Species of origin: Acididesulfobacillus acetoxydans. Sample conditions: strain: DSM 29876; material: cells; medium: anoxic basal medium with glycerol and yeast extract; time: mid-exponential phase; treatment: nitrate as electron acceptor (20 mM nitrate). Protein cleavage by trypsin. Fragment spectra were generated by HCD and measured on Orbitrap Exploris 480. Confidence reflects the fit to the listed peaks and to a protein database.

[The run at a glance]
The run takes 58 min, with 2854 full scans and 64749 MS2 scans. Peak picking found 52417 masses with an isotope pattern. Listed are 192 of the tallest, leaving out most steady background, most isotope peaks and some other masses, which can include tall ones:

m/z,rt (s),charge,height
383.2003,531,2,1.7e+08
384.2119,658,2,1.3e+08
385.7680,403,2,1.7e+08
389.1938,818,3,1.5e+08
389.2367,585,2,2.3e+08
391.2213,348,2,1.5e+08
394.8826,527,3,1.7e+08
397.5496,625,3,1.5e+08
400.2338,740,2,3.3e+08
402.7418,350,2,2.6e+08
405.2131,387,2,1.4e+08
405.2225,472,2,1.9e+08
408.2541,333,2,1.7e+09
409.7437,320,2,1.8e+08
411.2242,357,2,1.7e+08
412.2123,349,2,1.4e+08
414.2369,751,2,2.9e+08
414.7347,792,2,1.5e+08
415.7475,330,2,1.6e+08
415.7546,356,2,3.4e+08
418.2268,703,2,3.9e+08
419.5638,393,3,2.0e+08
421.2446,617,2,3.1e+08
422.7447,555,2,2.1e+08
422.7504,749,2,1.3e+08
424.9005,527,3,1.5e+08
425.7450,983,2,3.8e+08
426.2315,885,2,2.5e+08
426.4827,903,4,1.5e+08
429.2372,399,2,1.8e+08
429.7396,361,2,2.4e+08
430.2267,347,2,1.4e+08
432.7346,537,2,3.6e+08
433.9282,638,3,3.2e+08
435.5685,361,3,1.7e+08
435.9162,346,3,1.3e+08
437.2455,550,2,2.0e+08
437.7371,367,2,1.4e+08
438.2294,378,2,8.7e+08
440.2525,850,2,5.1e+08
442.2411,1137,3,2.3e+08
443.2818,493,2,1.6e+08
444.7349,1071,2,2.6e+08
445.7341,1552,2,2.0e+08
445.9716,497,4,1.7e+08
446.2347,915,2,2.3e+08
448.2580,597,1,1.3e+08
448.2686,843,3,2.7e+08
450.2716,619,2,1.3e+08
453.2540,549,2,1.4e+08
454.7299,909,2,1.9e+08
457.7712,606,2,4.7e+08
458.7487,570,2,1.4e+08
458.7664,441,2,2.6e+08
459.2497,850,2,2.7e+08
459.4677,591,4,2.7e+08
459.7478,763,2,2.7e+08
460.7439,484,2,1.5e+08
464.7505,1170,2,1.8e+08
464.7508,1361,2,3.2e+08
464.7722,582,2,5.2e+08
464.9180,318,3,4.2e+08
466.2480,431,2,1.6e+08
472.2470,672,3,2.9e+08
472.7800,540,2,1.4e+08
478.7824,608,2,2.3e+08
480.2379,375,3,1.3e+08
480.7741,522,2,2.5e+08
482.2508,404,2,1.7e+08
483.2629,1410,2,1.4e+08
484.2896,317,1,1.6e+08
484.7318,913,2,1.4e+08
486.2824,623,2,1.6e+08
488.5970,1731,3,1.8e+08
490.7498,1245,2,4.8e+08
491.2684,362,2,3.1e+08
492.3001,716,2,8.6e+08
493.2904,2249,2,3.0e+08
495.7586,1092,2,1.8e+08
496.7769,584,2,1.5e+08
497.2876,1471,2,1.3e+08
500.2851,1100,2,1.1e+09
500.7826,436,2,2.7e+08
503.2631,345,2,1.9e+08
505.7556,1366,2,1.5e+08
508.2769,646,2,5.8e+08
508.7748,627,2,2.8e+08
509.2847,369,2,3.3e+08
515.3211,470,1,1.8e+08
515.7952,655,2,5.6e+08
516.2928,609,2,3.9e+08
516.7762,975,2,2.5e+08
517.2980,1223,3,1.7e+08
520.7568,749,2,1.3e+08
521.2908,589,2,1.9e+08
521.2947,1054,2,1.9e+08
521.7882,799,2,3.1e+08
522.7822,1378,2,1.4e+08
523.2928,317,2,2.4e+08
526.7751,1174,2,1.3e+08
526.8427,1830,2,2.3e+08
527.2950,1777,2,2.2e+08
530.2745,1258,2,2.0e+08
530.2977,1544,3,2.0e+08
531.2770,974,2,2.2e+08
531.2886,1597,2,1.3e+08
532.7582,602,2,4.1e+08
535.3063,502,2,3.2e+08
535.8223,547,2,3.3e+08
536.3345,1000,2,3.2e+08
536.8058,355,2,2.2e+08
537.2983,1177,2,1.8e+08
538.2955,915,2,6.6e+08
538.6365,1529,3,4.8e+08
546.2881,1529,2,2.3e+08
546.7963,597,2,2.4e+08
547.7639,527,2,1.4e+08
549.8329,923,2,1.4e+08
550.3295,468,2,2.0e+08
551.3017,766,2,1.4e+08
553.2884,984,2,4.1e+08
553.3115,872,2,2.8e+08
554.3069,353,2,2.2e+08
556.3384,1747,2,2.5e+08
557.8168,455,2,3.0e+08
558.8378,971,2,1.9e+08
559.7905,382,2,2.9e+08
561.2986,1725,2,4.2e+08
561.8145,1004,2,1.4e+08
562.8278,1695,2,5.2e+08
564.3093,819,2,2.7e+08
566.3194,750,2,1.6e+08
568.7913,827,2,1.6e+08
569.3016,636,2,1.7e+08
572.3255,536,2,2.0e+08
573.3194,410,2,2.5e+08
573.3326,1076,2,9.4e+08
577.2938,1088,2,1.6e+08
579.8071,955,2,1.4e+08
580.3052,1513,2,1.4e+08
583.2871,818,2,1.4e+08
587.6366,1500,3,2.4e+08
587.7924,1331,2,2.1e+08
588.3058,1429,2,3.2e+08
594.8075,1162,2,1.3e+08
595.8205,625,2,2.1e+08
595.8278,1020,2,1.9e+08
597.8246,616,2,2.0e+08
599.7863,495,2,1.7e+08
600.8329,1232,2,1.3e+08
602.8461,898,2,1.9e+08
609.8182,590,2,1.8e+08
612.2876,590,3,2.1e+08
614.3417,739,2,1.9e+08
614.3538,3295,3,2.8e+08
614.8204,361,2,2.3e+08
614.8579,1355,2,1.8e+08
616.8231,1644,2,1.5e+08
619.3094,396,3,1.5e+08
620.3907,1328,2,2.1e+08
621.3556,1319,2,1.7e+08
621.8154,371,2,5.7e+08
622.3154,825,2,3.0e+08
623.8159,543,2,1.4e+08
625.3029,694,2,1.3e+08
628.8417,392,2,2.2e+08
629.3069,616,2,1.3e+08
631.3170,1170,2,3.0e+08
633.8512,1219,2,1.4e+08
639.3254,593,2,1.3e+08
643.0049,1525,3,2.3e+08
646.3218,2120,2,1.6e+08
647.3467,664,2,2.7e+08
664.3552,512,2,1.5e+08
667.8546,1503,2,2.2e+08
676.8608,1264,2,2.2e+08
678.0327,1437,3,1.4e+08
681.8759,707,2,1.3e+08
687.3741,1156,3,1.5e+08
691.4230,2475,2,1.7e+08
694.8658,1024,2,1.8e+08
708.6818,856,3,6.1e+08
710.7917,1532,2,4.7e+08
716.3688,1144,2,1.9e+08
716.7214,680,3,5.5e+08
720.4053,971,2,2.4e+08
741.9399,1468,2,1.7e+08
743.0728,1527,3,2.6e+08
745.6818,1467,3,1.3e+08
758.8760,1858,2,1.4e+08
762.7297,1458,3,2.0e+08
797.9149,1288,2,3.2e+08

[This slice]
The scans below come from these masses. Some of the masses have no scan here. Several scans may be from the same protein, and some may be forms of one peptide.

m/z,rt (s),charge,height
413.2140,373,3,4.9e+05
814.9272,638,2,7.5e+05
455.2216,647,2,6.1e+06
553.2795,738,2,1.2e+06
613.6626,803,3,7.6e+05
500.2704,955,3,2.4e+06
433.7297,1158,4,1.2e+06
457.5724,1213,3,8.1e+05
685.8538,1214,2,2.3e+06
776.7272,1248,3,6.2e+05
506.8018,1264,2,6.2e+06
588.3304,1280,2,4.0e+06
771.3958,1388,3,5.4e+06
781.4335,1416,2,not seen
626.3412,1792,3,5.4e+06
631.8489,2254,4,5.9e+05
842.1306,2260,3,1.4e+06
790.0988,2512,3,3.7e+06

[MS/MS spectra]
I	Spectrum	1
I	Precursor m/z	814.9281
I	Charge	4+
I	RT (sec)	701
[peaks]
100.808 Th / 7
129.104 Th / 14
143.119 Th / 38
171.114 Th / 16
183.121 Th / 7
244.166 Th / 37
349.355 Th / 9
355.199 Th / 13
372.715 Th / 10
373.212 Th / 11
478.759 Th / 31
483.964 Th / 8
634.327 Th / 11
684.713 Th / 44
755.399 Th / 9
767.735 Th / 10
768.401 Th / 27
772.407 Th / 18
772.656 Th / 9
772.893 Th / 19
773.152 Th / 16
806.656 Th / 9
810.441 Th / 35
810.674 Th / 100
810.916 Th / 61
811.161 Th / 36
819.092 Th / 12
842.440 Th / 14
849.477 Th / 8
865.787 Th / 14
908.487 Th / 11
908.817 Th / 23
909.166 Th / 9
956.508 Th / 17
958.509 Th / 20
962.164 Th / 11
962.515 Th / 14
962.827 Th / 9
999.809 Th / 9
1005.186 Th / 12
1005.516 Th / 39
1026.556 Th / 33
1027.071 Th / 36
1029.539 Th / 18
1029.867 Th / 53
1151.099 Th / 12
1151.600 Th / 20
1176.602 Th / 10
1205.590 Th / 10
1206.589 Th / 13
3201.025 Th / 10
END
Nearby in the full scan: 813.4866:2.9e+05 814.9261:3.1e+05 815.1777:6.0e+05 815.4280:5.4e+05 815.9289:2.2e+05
Peak annotations: none
Best match: not identified

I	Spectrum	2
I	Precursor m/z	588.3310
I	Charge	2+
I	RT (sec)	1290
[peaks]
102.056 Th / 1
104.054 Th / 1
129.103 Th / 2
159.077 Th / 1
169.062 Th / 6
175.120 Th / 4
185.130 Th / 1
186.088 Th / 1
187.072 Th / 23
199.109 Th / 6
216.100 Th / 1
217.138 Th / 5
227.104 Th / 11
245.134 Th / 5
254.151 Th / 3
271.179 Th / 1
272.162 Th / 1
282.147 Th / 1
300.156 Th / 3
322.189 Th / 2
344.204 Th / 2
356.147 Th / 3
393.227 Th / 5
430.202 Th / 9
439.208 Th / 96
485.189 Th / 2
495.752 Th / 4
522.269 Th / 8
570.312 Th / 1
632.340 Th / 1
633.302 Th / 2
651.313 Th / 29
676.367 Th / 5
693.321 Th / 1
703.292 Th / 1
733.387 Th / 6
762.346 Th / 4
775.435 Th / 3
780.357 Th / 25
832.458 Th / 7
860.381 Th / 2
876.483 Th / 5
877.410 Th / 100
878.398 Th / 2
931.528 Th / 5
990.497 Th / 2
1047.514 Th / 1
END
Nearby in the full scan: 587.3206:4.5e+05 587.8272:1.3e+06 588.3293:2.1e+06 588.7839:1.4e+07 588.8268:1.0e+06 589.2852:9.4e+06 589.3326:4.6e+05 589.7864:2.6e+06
Peak annotations: 175.120 = y1 +R | 632.340 = y5 | 733.387 = y6 +T | 832.458 = y7 +V | 931.528 = y8 +V | 245.134 = b2 +ML | 344.204 = b3 +V | 271.179 = y2-NH3 | 217.138 = a2 | 102.056 = immonium E | 104.054 = immonium M
Best match: MLVVTTENIR (85%)
From: UPF0145 protein DEACI_1411 (DEACI_1411, A0A8S0VWP6)

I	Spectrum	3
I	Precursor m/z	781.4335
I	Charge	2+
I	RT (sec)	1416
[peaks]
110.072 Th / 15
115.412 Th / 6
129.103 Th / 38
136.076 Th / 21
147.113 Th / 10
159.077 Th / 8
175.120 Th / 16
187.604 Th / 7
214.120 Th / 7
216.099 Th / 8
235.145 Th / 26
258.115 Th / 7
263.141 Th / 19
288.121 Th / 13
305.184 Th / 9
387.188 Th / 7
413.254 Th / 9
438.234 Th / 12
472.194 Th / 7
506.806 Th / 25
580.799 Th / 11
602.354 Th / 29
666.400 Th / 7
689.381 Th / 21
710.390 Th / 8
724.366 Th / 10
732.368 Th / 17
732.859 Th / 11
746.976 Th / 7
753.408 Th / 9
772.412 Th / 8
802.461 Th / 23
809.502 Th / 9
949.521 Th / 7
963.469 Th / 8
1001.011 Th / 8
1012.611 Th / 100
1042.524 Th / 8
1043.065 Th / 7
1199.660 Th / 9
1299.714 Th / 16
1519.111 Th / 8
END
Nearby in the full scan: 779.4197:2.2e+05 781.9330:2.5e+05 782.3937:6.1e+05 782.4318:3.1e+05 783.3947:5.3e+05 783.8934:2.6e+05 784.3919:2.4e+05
Peak annotations: 147.113 = y1 +K | 305.184 = y3 +TG | 602.354 = y6 +PTV | 689.381 = y7 +S | 802.461 = y8 +L | 1012.611 = y10 +PI | 506.806 = y10++ | 1299.714 = y13 +TGE | 263.141 = b2 +VY | 129.103 = y1-H2O | 235.145 = a2 | 772.412 = parent-H2O++ | 159.077 = internal-TG | 288.121 = internal-TGE | 136.076 = immonium Y
Best match: VYTGEPILSPTVTGK (99%)
From: Stage 0 sporulation protein A homolog (DEACI_2521, A0A8S0WZ89)

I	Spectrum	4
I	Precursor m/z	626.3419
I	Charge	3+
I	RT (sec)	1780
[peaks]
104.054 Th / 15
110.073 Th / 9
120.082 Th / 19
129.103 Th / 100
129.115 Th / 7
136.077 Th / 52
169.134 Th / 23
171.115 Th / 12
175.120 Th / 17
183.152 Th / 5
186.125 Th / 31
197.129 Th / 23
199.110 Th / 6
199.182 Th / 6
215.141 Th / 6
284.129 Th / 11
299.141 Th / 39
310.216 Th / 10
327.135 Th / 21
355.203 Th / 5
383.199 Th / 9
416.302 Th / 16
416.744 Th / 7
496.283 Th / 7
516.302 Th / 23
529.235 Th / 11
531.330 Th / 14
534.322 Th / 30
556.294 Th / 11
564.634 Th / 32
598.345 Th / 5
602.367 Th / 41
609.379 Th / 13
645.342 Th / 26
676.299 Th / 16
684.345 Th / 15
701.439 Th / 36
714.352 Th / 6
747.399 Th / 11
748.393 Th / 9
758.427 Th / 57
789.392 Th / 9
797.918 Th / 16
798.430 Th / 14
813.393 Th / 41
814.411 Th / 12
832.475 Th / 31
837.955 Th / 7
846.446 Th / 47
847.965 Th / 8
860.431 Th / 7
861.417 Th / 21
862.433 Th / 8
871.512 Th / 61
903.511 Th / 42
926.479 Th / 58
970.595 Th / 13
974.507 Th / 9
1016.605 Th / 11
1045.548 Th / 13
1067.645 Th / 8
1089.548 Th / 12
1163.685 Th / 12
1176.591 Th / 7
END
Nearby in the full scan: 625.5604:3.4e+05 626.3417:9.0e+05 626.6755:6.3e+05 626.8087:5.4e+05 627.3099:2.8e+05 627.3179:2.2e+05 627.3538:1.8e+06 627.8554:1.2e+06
Peak annotations: 175.120 = y1 +R | 416.302 = y3 +KL | 531.330 = y4 +D | 602.367 = y5 +A | 701.439 = y6 +V | 832.475 = y7 +M | 416.744 = y7++ | 903.511 = y8 +A | 1016.605 = y9 +I | 1163.685 = y10 +F | 747.399 = y13++ +NSE | 797.918 = y14++ +T | 846.446 = y15++ +P | 564.634 = y15+++ | 186.125 = b2 +GK | 714.352 = b7 | 861.417 = b8 +F | 974.507 = b9 +I | 1045.548 = b10 +A | 1176.591 = b11 +M | 789.392 = y14-NH3++ | 676.299 = internal-PTNSEF | 104.054 = immonium M | 120.082 = immonium F | 129.115 = immonium R
Best match: GKPTNSEFIAMVADKLR (99%)
From: Stage 0 sporulation protein A homolog (DEACI_2527, A0A8S0Y3I4)
Likely co-fragmented peptide: YYIEQYFAR, 2+, precursor 626.81. Ions: 327.135 = b2 | 556.294 = y4 | 813.393 = y6 | 926.479 = y7 | 1089.548 = y8

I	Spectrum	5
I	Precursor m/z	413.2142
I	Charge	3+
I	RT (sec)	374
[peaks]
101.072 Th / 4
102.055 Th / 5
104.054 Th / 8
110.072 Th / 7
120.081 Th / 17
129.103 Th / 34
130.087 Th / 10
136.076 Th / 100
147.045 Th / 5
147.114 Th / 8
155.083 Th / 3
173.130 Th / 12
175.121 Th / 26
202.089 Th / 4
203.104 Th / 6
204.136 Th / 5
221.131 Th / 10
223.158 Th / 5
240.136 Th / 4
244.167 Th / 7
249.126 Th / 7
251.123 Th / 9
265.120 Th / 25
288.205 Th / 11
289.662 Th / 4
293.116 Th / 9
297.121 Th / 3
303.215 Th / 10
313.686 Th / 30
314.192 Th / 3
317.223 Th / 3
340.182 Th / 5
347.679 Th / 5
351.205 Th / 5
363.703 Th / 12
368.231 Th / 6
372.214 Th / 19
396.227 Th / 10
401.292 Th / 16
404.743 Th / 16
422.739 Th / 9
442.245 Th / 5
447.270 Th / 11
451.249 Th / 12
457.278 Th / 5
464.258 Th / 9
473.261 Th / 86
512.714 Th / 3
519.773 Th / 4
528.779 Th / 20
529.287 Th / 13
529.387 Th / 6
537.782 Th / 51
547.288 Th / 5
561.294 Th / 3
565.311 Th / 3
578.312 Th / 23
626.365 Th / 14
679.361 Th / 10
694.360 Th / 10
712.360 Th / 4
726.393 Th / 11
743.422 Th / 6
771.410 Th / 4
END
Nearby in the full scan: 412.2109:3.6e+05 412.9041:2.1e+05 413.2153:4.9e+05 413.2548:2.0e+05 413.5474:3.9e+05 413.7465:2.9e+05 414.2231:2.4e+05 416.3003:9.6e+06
Peak annotations: 175.121 = y1 +R | 743.422 = y6 | 372.214 = y6++ | 422.739 = y7++ +T | 473.261 = y8++ +T | 537.782 = y9++ +E | 293.116 = b2 +YE | 726.393 = y6-NH3 | 363.703 = y6-NH3++ | 464.258 = y8-H2O++ | 528.779 = y9-H2O++ | 265.120 = a2 | 203.104 = internal-TT | 442.245 = internal-TPSR | 102.055 = immonium E | 136.076 = immonium Y
Best match: YETTPSRVER (99%)
From: Stage 0 sporulation protein A homolog (DEACI_2527, A0A8S0Y3I4)

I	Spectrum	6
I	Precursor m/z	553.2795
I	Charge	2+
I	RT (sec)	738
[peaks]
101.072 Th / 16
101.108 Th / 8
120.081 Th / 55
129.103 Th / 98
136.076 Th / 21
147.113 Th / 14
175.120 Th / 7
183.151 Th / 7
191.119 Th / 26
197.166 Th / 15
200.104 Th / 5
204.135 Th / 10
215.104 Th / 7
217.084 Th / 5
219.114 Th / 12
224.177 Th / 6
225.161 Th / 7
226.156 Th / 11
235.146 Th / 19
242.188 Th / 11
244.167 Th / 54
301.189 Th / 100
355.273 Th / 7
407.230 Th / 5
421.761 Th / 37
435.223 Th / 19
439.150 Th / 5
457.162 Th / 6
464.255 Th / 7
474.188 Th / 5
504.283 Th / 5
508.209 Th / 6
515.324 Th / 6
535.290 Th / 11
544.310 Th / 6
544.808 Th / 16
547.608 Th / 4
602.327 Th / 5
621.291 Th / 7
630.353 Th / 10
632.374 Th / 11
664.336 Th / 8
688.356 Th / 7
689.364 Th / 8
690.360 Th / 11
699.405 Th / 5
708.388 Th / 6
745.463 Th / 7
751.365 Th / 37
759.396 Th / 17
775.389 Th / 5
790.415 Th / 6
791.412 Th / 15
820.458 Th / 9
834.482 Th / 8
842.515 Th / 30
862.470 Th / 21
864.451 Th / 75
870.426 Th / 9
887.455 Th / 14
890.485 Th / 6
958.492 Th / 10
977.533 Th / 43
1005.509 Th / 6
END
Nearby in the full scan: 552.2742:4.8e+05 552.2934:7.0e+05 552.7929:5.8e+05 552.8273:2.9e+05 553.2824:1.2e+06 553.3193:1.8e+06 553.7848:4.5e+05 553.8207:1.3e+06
Peak annotations: 147.113 = y1 +K | 204.135 = y2 +G | 301.189 = y3 +P | 515.324 = y5 +TI | 630.353 = y6 +D | 759.396 = y7 +E | 887.455 = y8 +Q | 958.492 = y9 +A | 219.114 = b2 +FA | 129.103 = y1-H2O | 870.426 = y8-NH3 | 435.223 = y8-H2O++ | 191.119 = a2 | 474.188 = internal-QEDT | 101.072 = immonium Q | 101.108 = immonium K | 120.081 = immonium F
Best match: FAQEDTIPGK (90%)
From: Acriflavin resistance protein (DEACI_0233, A0A8S0XUN3)
Likely co-fragmented peptide: KLLSEAGYPK, 2+, precursor 553.32. Ions: 242.188 = b2 | 244.167 = y2 | 355.273 = b3 | 407.230 = y3 | 464.255 = y4 | 535.290 = y5 | 664.336 = y6 | 699.405 = b7 | 751.365 = y7 | 862.470 = b8 | 864.451 = y8 | 977.533 = y9

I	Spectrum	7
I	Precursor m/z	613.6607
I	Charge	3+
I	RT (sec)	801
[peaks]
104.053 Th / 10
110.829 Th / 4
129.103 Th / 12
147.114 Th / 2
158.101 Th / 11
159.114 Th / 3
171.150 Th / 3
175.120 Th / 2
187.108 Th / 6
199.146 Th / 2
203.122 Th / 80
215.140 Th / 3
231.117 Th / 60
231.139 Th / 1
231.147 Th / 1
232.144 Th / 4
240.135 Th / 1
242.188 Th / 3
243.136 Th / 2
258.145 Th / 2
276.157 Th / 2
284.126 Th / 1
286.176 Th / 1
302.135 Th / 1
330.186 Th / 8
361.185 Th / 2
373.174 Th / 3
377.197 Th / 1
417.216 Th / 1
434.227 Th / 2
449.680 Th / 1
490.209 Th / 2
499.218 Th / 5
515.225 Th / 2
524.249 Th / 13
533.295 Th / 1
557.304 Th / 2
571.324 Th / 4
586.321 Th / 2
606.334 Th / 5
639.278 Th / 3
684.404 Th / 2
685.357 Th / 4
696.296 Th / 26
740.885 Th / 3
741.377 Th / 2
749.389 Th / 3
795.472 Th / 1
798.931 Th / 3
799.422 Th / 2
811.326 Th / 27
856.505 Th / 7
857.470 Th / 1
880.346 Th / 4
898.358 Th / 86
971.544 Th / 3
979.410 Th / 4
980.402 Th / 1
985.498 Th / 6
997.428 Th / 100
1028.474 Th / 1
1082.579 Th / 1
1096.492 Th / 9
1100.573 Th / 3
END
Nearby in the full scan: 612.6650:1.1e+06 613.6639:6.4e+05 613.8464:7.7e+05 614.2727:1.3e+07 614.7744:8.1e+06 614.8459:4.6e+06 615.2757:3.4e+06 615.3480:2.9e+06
Peak annotations: 147.114 = y1 +K | 276.157 = y2 +E | 606.334 = y10++ | 685.357 = y12++ +GT | 749.389 = y13++ +Q | 798.931 = y14++ +V | 243.136 = b2 +EL | 129.103 = y1-H2O | 258.145 = y2-H2O | 373.174 = y3-H2O | 740.885 = y13-NH3++ | 215.140 = a2
Best match: ELVQGTLAHRTEIDEK (90%)
From: Transcription antitermination protein NusB (nusB, A0A8S0XYC6)
Likely co-fragmented peptide: MVVSDGDYEGR, 2+, precursor 614.27. Ions: 175.120 = y1 | 231.117 = b2 | 232.144 = y2 | 330.186 = b3 | 361.185 = y3 | 417.216 = b4 | 524.249 = y4 | 639.278 = y5 | 696.296 = y6 | 811.326 = y7 | 898.358 = y8 | 997.428 = y9 | 1096.492 = y10

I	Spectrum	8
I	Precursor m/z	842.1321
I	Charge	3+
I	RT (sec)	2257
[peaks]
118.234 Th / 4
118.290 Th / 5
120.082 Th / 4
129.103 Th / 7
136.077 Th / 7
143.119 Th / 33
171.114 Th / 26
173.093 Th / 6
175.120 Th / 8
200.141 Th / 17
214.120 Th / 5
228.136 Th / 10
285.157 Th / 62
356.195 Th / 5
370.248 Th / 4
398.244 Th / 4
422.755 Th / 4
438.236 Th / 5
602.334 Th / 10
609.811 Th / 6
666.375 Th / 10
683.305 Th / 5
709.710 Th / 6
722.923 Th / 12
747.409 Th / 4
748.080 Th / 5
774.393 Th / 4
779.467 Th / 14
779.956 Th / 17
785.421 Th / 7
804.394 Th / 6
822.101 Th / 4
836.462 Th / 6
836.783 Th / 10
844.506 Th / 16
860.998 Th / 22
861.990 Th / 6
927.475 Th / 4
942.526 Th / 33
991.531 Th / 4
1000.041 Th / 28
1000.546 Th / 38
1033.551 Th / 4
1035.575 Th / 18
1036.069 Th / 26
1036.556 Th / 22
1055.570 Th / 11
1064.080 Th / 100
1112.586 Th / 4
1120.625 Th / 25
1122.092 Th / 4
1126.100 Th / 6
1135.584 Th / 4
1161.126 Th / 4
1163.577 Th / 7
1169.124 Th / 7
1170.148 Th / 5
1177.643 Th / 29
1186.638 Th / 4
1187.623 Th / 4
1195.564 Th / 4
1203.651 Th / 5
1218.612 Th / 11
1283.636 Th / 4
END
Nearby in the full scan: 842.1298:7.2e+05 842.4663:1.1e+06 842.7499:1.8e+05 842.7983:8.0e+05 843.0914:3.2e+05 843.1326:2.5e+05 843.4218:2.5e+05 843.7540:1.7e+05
Peak annotations: 175.120 = y1 +R | 844.506 = y7 | 422.755 = y7++ | 1203.651 = y10 +PFD | 602.334 = y10++ | 666.375 = y11++ +K | 722.923 = y12++ +L | 779.467 = y13++ +I | 860.998 = y14++ +Y | 942.526 = y15++ +Y | 1000.041 = y16++ +D | 1035.575 = y17++ +A | 1064.080 = y18++ +G | 1120.625 = y19++ +L | 747.409 = y19+++ | 1177.643 = y20++ +N | 171.114 = b2 +AV | 285.157 = b3 +N | 398.244 = b4 +L | 804.394 = b8 | 1186.638 = y10-NH3 | 991.531 = y16-NH3++ | 1055.570 = y18-NH3++ | 1169.124 = y20-NH3++ | 438.236 = b5-NH3 | 143.119 = a2 | 370.248 = a4 | 836.462 = parent-NH3+++ | 200.141 = internal-NL-CO | 214.120 = internal-VN | 228.136 = internal-NL | 356.195 = internal-NLGA | 120.082 = immonium F | 136.077 = immonium Y | 1000.546 = y16++ isotope | 1036.069 = y17++ isotope
Best match: AVNLGADYYILKPFDLETLGRR (99%)
From: Stage 0 sporulation protein A homolog (DEACI_2527, A0A8S0Y3I4)

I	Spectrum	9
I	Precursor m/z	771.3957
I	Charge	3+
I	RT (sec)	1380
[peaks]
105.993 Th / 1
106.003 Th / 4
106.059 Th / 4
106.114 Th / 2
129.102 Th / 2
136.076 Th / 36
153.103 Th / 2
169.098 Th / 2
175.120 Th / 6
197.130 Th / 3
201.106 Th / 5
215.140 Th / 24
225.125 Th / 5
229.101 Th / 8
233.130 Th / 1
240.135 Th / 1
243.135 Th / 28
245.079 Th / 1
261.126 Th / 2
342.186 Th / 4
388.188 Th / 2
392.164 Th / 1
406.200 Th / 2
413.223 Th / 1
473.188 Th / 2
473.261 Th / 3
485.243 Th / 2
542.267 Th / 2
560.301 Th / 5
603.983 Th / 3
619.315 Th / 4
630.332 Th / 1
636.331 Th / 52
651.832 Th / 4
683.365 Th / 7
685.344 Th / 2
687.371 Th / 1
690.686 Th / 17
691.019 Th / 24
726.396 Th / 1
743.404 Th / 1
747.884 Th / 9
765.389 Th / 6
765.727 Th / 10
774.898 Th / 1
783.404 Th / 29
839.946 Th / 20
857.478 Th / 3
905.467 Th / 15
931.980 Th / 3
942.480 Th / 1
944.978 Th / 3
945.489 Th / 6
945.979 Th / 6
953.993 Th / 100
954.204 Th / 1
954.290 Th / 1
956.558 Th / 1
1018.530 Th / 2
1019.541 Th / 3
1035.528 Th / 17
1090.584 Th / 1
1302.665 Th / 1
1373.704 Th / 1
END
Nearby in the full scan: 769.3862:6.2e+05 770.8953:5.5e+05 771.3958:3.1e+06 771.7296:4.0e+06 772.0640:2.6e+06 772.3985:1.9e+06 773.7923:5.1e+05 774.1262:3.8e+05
Peak annotations: 175.120 = y1 +R | 473.261 = y8++ | 619.315 = y10++ +YE | 683.365 = y11++ +K | 747.884 = y12++ +E | 783.404 = y13++ +A | 839.946 = y14++ +I | 905.467 = y15++ +M | 953.993 = y16++ +P | 636.331 = y16+++ | 1035.528 = y17++ +Y | 690.686 = y17+++ | 243.135 = b2 +EL | 406.200 = b3 +Y | 726.396 = y6-NH3 | 774.898 = y13-NH3++ | 945.489 = y16-NH3++ | 225.125 = b2-H2O | 388.188 = b3-H2O | 485.243 = b4-H2O | 215.140 = a2 | 765.389 = parent-H2O+++ | 765.727 = parent-NH3+++ | 201.106 = internal-PM-CO | 229.101 = internal-PM | 233.130 = internal-YP-CO | 261.126 = internal-YP | 342.186 = internal-PMI | 392.164 = internal-YPM | 413.223 = internal-PMIA | 542.267 = internal-PMIAE | 136.076 = immonium Y | 691.019 = y17+++ isotope
Best match: ELYPMIAEKYETTPSRVER (99%)
From: Stage 0 sporulation protein A homolog (DEACI_2527, A0A8S0Y3I4)

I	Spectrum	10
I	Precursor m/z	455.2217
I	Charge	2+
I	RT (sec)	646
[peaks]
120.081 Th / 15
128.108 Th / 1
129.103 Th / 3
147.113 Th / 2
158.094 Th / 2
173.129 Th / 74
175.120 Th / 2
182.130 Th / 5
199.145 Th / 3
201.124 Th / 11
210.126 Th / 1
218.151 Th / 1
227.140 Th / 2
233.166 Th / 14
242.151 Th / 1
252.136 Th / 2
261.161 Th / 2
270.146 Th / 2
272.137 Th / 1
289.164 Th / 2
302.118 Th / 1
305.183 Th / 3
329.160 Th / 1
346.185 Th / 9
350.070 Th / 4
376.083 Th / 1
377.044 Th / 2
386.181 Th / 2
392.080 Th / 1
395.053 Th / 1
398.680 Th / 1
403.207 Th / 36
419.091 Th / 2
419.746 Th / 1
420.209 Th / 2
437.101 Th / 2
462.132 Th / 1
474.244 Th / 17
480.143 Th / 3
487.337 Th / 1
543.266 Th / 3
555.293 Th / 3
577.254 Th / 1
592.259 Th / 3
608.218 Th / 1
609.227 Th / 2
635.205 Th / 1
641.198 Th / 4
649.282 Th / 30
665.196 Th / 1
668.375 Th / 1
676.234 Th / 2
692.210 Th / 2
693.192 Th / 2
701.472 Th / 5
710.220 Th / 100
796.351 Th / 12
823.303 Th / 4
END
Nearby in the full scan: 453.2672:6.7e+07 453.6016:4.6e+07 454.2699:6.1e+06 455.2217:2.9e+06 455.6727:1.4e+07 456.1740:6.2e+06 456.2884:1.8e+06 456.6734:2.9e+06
Peak annotations: 147.113 = y1 +K | 218.151 = y2 +A | 305.183 = y3 +S | 420.209 = y4 +D | 592.259 = y6 +GD | 649.282 = y7 +G | 796.351 = y8 +F | 398.680 = y8++ | 261.161 = b2 +LF | 129.103 = y1-H2O | 201.124 = y2-NH3 | 233.166 = a2 | 120.081 = immonium F
Best match: LFGGDDSAK (99%)
From: Transcription antitermination protein NusB (nusB, A0A8S0XYC6)

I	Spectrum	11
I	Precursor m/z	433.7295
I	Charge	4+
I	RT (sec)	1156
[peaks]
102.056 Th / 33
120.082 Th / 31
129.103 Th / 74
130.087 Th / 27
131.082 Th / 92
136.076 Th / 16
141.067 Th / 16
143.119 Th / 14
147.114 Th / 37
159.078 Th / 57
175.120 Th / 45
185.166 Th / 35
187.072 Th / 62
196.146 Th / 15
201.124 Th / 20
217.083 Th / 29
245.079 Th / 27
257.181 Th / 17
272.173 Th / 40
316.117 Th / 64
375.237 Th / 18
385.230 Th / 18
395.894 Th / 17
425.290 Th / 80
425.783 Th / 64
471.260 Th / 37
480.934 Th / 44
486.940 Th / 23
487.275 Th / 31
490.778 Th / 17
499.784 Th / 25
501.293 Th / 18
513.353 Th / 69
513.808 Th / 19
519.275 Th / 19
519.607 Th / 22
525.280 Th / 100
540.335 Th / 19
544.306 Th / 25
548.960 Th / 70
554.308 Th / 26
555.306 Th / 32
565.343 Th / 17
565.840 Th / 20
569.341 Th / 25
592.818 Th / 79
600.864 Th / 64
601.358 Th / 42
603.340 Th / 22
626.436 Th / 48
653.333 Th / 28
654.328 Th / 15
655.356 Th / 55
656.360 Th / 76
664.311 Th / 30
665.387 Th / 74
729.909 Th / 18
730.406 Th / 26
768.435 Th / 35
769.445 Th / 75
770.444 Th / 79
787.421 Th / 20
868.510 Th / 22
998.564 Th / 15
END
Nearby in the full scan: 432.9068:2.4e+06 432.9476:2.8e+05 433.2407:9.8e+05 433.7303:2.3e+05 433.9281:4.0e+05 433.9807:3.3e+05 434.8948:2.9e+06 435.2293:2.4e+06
Peak annotations: 175.120 = y1 +R | 375.237 = y3 +VT | 603.340 = y5 +VE | 501.293 = y8++ +RLE | 565.343 = y9++ +K | 600.864 = y10++ +A | 665.387 = y11++ +E | 729.909 = y12++ +E | 486.940 = y12+++ | 787.421 = y13++ +D | 525.280 = y13+++ | 548.960 = y14+++ +A | 159.078 = b2 +SA | 141.067 = b2-H2O | 131.082 = a2 | 316.117 = internal-ADE | 102.056 = immonium E | 487.275 = y12+++ isotope | 565.840 = y9++ isotope | 730.406 = y12++ isotope
Best match: SADEEAKRLEVEVTR (99%)
From: Stage 0 sporulation protein A homolog (DEACI_2527, A0A8S0Y3I4)

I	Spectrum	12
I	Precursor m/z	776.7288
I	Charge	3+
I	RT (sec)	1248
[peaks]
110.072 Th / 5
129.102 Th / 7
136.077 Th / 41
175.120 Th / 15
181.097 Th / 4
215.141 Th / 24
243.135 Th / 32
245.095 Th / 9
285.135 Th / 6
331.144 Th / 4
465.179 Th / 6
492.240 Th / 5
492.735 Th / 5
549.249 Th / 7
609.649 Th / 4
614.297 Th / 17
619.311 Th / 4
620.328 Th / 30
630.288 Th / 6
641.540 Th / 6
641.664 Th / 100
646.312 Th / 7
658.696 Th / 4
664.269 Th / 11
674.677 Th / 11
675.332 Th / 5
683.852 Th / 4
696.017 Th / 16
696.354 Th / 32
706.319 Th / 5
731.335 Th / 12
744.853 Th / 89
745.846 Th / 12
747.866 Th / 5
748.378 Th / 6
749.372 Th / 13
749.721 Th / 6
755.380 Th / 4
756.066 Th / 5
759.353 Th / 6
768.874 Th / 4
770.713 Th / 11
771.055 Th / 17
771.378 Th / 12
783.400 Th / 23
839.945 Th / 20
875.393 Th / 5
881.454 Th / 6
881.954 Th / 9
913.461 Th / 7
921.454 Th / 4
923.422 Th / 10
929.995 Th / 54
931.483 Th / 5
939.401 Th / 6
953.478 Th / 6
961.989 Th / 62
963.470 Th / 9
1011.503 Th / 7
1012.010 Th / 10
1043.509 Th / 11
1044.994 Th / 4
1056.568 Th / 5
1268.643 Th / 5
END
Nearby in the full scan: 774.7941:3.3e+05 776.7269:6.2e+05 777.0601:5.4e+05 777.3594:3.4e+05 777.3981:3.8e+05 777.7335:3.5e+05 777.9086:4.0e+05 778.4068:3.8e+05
Compared with scan 9, the neutral mass is about 16.00 Da heavier. Shared peaks include scan 9's b2, y1, y10++, y13++ and y14++. Shifted by that mass, divided by the ion's charge: scan 9's y15++ to 913.461, y16++ to 961.989, y16+++ to 641.664, y17++ to 1043.509, y17+++ to 696.017.
Peak annotations: 175.120 = y1 +R | 619.311 = y10++ | 783.400 = y13++ +AEK | 839.945 = y14++ +I | 913.461 = y15++ +M(ox) | 961.989 = y16++ +P | 641.664 = y16+++ | 1043.509 = y17++ +Y | 696.017 = y17+++ | 243.135 = b2 +EL | 963.470 = b16++ | 953.478 = y16-NH3++ | 215.141 = a2 | 770.713 = parent-H2O+++ | 771.055 = parent-NH3+++ | 136.077 = immonium Y | 696.354 = y17+++ isotope
Best match: ELYPM(ox)IAEKYETTPSRVER (90%)
From: Stage 0 sporulation protein A homolog (DEACI_2527, A0A8S0Y3I4)

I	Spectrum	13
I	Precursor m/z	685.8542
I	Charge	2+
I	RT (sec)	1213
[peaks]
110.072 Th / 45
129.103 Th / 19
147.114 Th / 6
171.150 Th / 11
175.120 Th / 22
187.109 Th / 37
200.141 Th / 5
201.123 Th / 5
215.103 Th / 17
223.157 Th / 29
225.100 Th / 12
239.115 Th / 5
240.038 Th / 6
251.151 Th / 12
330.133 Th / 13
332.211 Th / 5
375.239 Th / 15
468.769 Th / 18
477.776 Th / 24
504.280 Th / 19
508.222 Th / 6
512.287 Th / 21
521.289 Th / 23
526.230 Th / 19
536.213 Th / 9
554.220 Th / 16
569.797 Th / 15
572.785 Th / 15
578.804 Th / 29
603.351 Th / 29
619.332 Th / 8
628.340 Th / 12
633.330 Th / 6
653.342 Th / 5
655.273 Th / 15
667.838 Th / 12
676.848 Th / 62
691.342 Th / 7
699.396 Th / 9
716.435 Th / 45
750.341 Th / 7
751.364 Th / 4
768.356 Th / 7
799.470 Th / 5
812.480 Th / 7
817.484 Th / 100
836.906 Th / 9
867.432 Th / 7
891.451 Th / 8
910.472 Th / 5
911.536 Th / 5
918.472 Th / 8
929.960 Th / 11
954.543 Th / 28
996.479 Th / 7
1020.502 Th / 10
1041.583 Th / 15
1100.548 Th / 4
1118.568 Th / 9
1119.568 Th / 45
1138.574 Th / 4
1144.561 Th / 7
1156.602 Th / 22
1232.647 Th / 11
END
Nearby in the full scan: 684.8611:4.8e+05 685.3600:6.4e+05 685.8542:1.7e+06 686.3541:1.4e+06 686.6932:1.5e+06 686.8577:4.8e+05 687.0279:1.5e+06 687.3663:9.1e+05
Peak annotations: 175.120 = y1 +R | 375.239 = y3 +SI | 504.280 = y4 +E | 603.351 = y5 +V | 716.435 = y6 +L | 817.484 = y7 +T | 954.543 = y8 +H | 477.776 = y8++ | 1041.583 = y9 +S | 521.289 = y9++ | 1156.602 = y10 +D | 578.804 = y10++ | 628.340 = y11++ +V | 215.103 = b2 +DV | 330.133 = b3 +D | 554.220 = b5 +SH | 655.273 = b6 +T | 768.356 = b7 +L | 867.432 = b8 +V | 996.479 = b9 +E | 799.470 = y7-H2O | 468.769 = y8-H2O++ | 512.287 = y9-H2O++ | 569.797 = y10-H2O++ | 619.332 = y11-H2O++ | 536.213 = b5-H2O | 750.341 = b7-H2O | 187.109 = a2 | 526.230 = a5 | 676.848 = parent-H2O++ | 201.123 = internal-SI | 225.100 = internal-SH | 239.115 = internal-HT | 110.072 = immonium H
Best match: DVDSHTLVESIR (99%)
From: Stage 0 sporulation protein A homolog (DEACI_2521, A0A8S0WZ89)

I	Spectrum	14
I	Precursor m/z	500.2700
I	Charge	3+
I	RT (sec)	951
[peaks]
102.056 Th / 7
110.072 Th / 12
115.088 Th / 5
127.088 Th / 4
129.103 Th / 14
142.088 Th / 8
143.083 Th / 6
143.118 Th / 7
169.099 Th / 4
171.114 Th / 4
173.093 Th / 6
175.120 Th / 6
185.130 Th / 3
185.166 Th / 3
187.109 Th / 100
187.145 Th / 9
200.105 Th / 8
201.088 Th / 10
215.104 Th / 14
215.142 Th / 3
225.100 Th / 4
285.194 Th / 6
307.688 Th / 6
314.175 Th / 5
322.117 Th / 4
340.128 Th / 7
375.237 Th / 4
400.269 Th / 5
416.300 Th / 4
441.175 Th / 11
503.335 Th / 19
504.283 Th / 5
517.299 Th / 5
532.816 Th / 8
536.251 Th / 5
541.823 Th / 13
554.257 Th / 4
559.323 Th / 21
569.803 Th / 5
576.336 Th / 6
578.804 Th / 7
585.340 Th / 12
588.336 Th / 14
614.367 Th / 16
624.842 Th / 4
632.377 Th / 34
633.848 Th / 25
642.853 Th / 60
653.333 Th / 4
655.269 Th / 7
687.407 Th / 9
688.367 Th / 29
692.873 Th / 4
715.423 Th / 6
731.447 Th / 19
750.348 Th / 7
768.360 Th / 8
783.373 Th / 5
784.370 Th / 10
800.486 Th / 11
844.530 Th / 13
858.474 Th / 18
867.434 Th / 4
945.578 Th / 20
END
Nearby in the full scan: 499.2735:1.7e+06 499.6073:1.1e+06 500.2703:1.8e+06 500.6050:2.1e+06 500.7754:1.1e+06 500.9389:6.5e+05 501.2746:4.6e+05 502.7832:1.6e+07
Against scan 13, this peptide measures about 128.09 Da heavier. Recurring here: that scan's b2, b6, b7 and b8. Shifted by that mass: that scan's y3 to 503.335 (y4 here), y4 to 632.377 (y5 here), y5 to 731.447 (y6 here), y6 to 844.530 (y7 here), y7 to 945.578 (y8 here).
Peak annotations: 416.300 = y3 +IRK | 503.335 = y4 +S | 632.377 = y5 +E | 731.447 = y6 +V | 844.530 = y7 +L | 945.578 = y8 +T | 541.823 = y9++ +H | 585.340 = y10++ +S | 642.853 = y11++ +D | 215.104 = b2 +DV | 655.269 = b6 | 768.360 = b7 +L | 867.434 = b8 +V | 129.103 = y1-H2O | 614.367 = y5-H2O | 307.688 = y5-H2O++ | 532.816 = y9-H2O++ | 576.336 = y10-H2O++ | 633.848 = y11-H2O++ | 750.348 = b7-H2O | 187.109 = a2 | 187.145 = internal-TL-CO | 215.142 = internal-TL | 225.100 = internal-SH | 322.117 = internal-DSH-H2O | 340.128 = internal-DSH | 441.175 = internal-DSHT | 102.056 = immonium E | 110.072 = immonium H
Best match: DVDSHTLVESIRK (99%)
From: Stage 0 sporulation protein A homolog (DEACI_2521, A0A8S0WZ89)
Likely co-fragmented peptide: AAGLEGVEVR, 2+, precursor 500.78. Ions: 143.083 = b2 | 175.120 = y1 | 200.105 = b3 | 559.323 = y5 | 688.367 = y6 | 858.474 = y8

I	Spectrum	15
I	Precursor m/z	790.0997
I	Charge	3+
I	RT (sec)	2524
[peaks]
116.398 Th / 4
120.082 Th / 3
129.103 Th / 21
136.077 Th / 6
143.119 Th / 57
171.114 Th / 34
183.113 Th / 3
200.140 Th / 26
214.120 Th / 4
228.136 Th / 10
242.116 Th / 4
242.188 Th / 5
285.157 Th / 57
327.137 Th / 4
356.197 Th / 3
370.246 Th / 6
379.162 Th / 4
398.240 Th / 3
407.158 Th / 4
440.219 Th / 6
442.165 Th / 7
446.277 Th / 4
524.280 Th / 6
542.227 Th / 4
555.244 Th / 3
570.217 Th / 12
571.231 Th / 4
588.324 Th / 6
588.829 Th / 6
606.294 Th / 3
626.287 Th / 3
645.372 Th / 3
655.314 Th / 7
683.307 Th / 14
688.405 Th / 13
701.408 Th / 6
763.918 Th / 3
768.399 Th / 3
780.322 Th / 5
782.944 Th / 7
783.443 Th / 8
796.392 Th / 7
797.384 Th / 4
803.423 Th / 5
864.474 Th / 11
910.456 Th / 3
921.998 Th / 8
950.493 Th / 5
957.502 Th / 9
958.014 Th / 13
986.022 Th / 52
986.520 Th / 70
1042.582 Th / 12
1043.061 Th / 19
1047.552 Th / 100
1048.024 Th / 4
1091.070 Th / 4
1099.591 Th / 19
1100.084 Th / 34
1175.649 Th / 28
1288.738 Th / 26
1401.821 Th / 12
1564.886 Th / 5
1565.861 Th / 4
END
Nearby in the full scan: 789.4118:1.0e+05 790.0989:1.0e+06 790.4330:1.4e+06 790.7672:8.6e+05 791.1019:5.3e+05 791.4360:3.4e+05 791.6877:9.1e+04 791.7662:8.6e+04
Compared with scan 8, this peptide measures about 156.10 Da lighter. Shared peaks include that scan's b2, b3 and b4. Moved by the same mass, divided by the ion's charge: that scan's y7 to 688.405 (y6 here), y10 to 1047.552 (y9 here), y10++ to 524.280 (y9++ here), y11++ to 588.324 (y10++ here), y13++ to 701.408 (y12++ here).
Peak annotations: 446.277 = y4 | 688.405 = y6 +LE | 803.423 = y7 +D | 950.493 = y8 +F | 1047.552 = y9 +P | 524.280 = y9++ | 1175.649 = y10 +K | 588.324 = y10++ | 1288.738 = y11 +L | 1401.821 = y12 +I | 701.408 = y12++ | 1564.886 = y13 +Y | 782.944 = y13++ | 864.474 = y14++ +Y | 921.998 = y15++ +D | 957.502 = y16++ +A | 986.022 = y17++ +G | 1042.582 = y18++ +L | 1099.591 = y19++ +N | 171.114 = b2 +AV | 285.157 = b3 +N | 398.240 = b4 +L | 1565.861 = b14 | 1091.070 = y19-NH3++ | 143.119 = a2 | 370.246 = a4 | 200.140 = internal-NL-CO | 214.120 = internal-VN | 228.136 = internal-NL | 242.188 = internal-LK | 327.137 = internal-YY | 356.197 = internal-NLGA | 407.158 = internal-GADY | 440.219 = internal-YYI | 442.165 = internal-DYY | 555.244 = internal-DYYI | 120.082 = immonium F | 136.077 = immonium Y | 588.829 = y10++ isotope | 783.443 = y13++ isotope | 986.520 = y17++ isotope | 1100.084 = y19++ isotope
Best match: AVNLGADYYILKPFDLETLGR (99%)
From: Stage 0 sporulation protein A homolog (DEACI_2527, A0A8S0Y3I4)

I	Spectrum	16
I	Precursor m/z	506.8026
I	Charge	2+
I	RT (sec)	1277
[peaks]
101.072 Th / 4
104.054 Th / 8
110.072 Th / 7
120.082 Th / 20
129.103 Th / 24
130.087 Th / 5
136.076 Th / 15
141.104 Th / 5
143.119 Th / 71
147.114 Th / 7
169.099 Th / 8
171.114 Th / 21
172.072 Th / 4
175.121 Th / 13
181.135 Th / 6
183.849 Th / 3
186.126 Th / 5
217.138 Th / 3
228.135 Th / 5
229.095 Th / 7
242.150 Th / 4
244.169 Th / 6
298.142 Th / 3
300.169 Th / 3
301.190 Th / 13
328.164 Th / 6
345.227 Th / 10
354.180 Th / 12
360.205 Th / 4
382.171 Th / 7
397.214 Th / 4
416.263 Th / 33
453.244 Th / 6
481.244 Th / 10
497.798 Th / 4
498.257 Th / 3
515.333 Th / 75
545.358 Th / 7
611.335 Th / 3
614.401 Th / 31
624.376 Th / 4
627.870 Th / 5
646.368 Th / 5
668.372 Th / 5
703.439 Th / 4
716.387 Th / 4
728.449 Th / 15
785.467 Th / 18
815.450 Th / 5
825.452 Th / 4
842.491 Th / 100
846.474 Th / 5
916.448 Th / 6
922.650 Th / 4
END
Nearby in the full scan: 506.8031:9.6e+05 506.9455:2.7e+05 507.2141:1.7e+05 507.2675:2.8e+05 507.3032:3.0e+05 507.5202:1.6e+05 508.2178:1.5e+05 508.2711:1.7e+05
Peak annotations: 175.121 = y1 +R | 345.227 = y3 +GL | 416.263 = y4 +A | 515.333 = y5 +V | 614.401 = y6 +V | 728.449 = y7 +N | 785.467 = y8 +G | 842.491 = y9 +G | 171.114 = b2 +GL | 228.135 = b3 +G | 668.372 = b8 | 825.452 = y9-NH3 | 382.171 = b5-NH3 | 481.244 = b6-NH3 | 143.119 = a2 | 497.798 = parent-H2O++ | 172.072 = internal-GN | 229.095 = internal-GGN | 242.150 = internal-AGL | 328.164 = internal-GGNV
Best match: GLGGNVVAGLR (99%)
From: UPF0145 protein DEACI_1411 (DEACI_1411, A0A8S0VWP6)

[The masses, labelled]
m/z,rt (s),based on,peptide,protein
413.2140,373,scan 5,YETTPSRVER,Stage 0 sporulation protein A homolog (A0A8S0Y3I4)
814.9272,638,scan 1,no label,-
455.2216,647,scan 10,LFGGDDSAK,nusB
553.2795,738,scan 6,FAQEDTIPGK,Acriflavin resistance protein (A0A8S0XUN3)
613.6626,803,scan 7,ELVQGTLAHRTEIDEK,nusB
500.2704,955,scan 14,DVDSHTLVESIRK,Stage 0 sporulation protein A homolog (A0A8S0WZ89)
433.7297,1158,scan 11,SADEEAKRLEVEVTR,Stage 0 sporulation protein A homolog (A0A8S0Y3I4)
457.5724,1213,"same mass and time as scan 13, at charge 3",DVDSHTLVESIR,Stage 0 sporulation protein A homolog (A0A8S0WZ89)
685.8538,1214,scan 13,DVDSHTLVESIR,Stage 0 sporulation protein A homolog (A0A8S0WZ89)
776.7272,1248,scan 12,ELYPM(ox)IAEKYETTPSRVER,Stage 0 sporulation protein A homolog (A0A8S0Y3I4)
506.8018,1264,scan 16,GLGGNVVAGLR,UPF0145 protein DEACI_1411 (A0A8S0VWP6)
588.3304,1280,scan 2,MLVVTTENIR,UPF0145 protein DEACI_1411 (A0A8S0VWP6)
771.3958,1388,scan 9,ELYPMIAEKYETTPSRVER,Stage 0 sporulation protein A homolog (A0A8S0Y3I4)
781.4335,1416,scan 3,VYTGEPILSPTVTGK,Stage 0 sporulation protein A homolog (A0A8S0WZ89)
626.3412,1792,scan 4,GKPTNSEFIAMVADKLR,Stage 0 sporulation protein A homolog (A0A8S0Y3I4)
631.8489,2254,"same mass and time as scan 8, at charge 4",AVNLGADYYILKPFDLETLGRR,Stage 0 sporulation protein A homolog (A0A8S0Y3I4)
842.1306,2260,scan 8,AVNLGADYYILKPFDLETLGRR,Stage 0 sporulation protein A homolog (A0A8S0Y3I4)
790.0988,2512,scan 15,AVNLGADYYILKPFDLETLGR,Stage 0 sporulation protein A homolog (A0A8S0Y3I4)

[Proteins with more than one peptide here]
- Scans 2 and 16: 2 peptides of UPF0145 protein DEACI_1411 (DEACI_1411, A0A8S0VWP6). These scans cover residues 13-22 and 42-52 of its 119 residues.
- Scans 3, 13 and 14: 3 peptides of Stage 0 sporulation protein A homolog (DEACI_2521, A0A8S0WZ89). These scans cover residues 105-132 of its 212 residues.
- Scans 4, 5, 8, 9, 11, 12 and 15: 6 peptides of Stage 0 sporulation protein A homolog (DEACI_2527, A0A8S0Y3I4). These scans cover residues 95-116, 152-166, 203-221 and 252-268 of its 274 residues.
- Scans 7 and 10: 2 peptides of Transcription antitermination protein NusB (nusB, A0A8S0XYC6). These scans cover residues 49-64 and 113-121 of its 135 residues.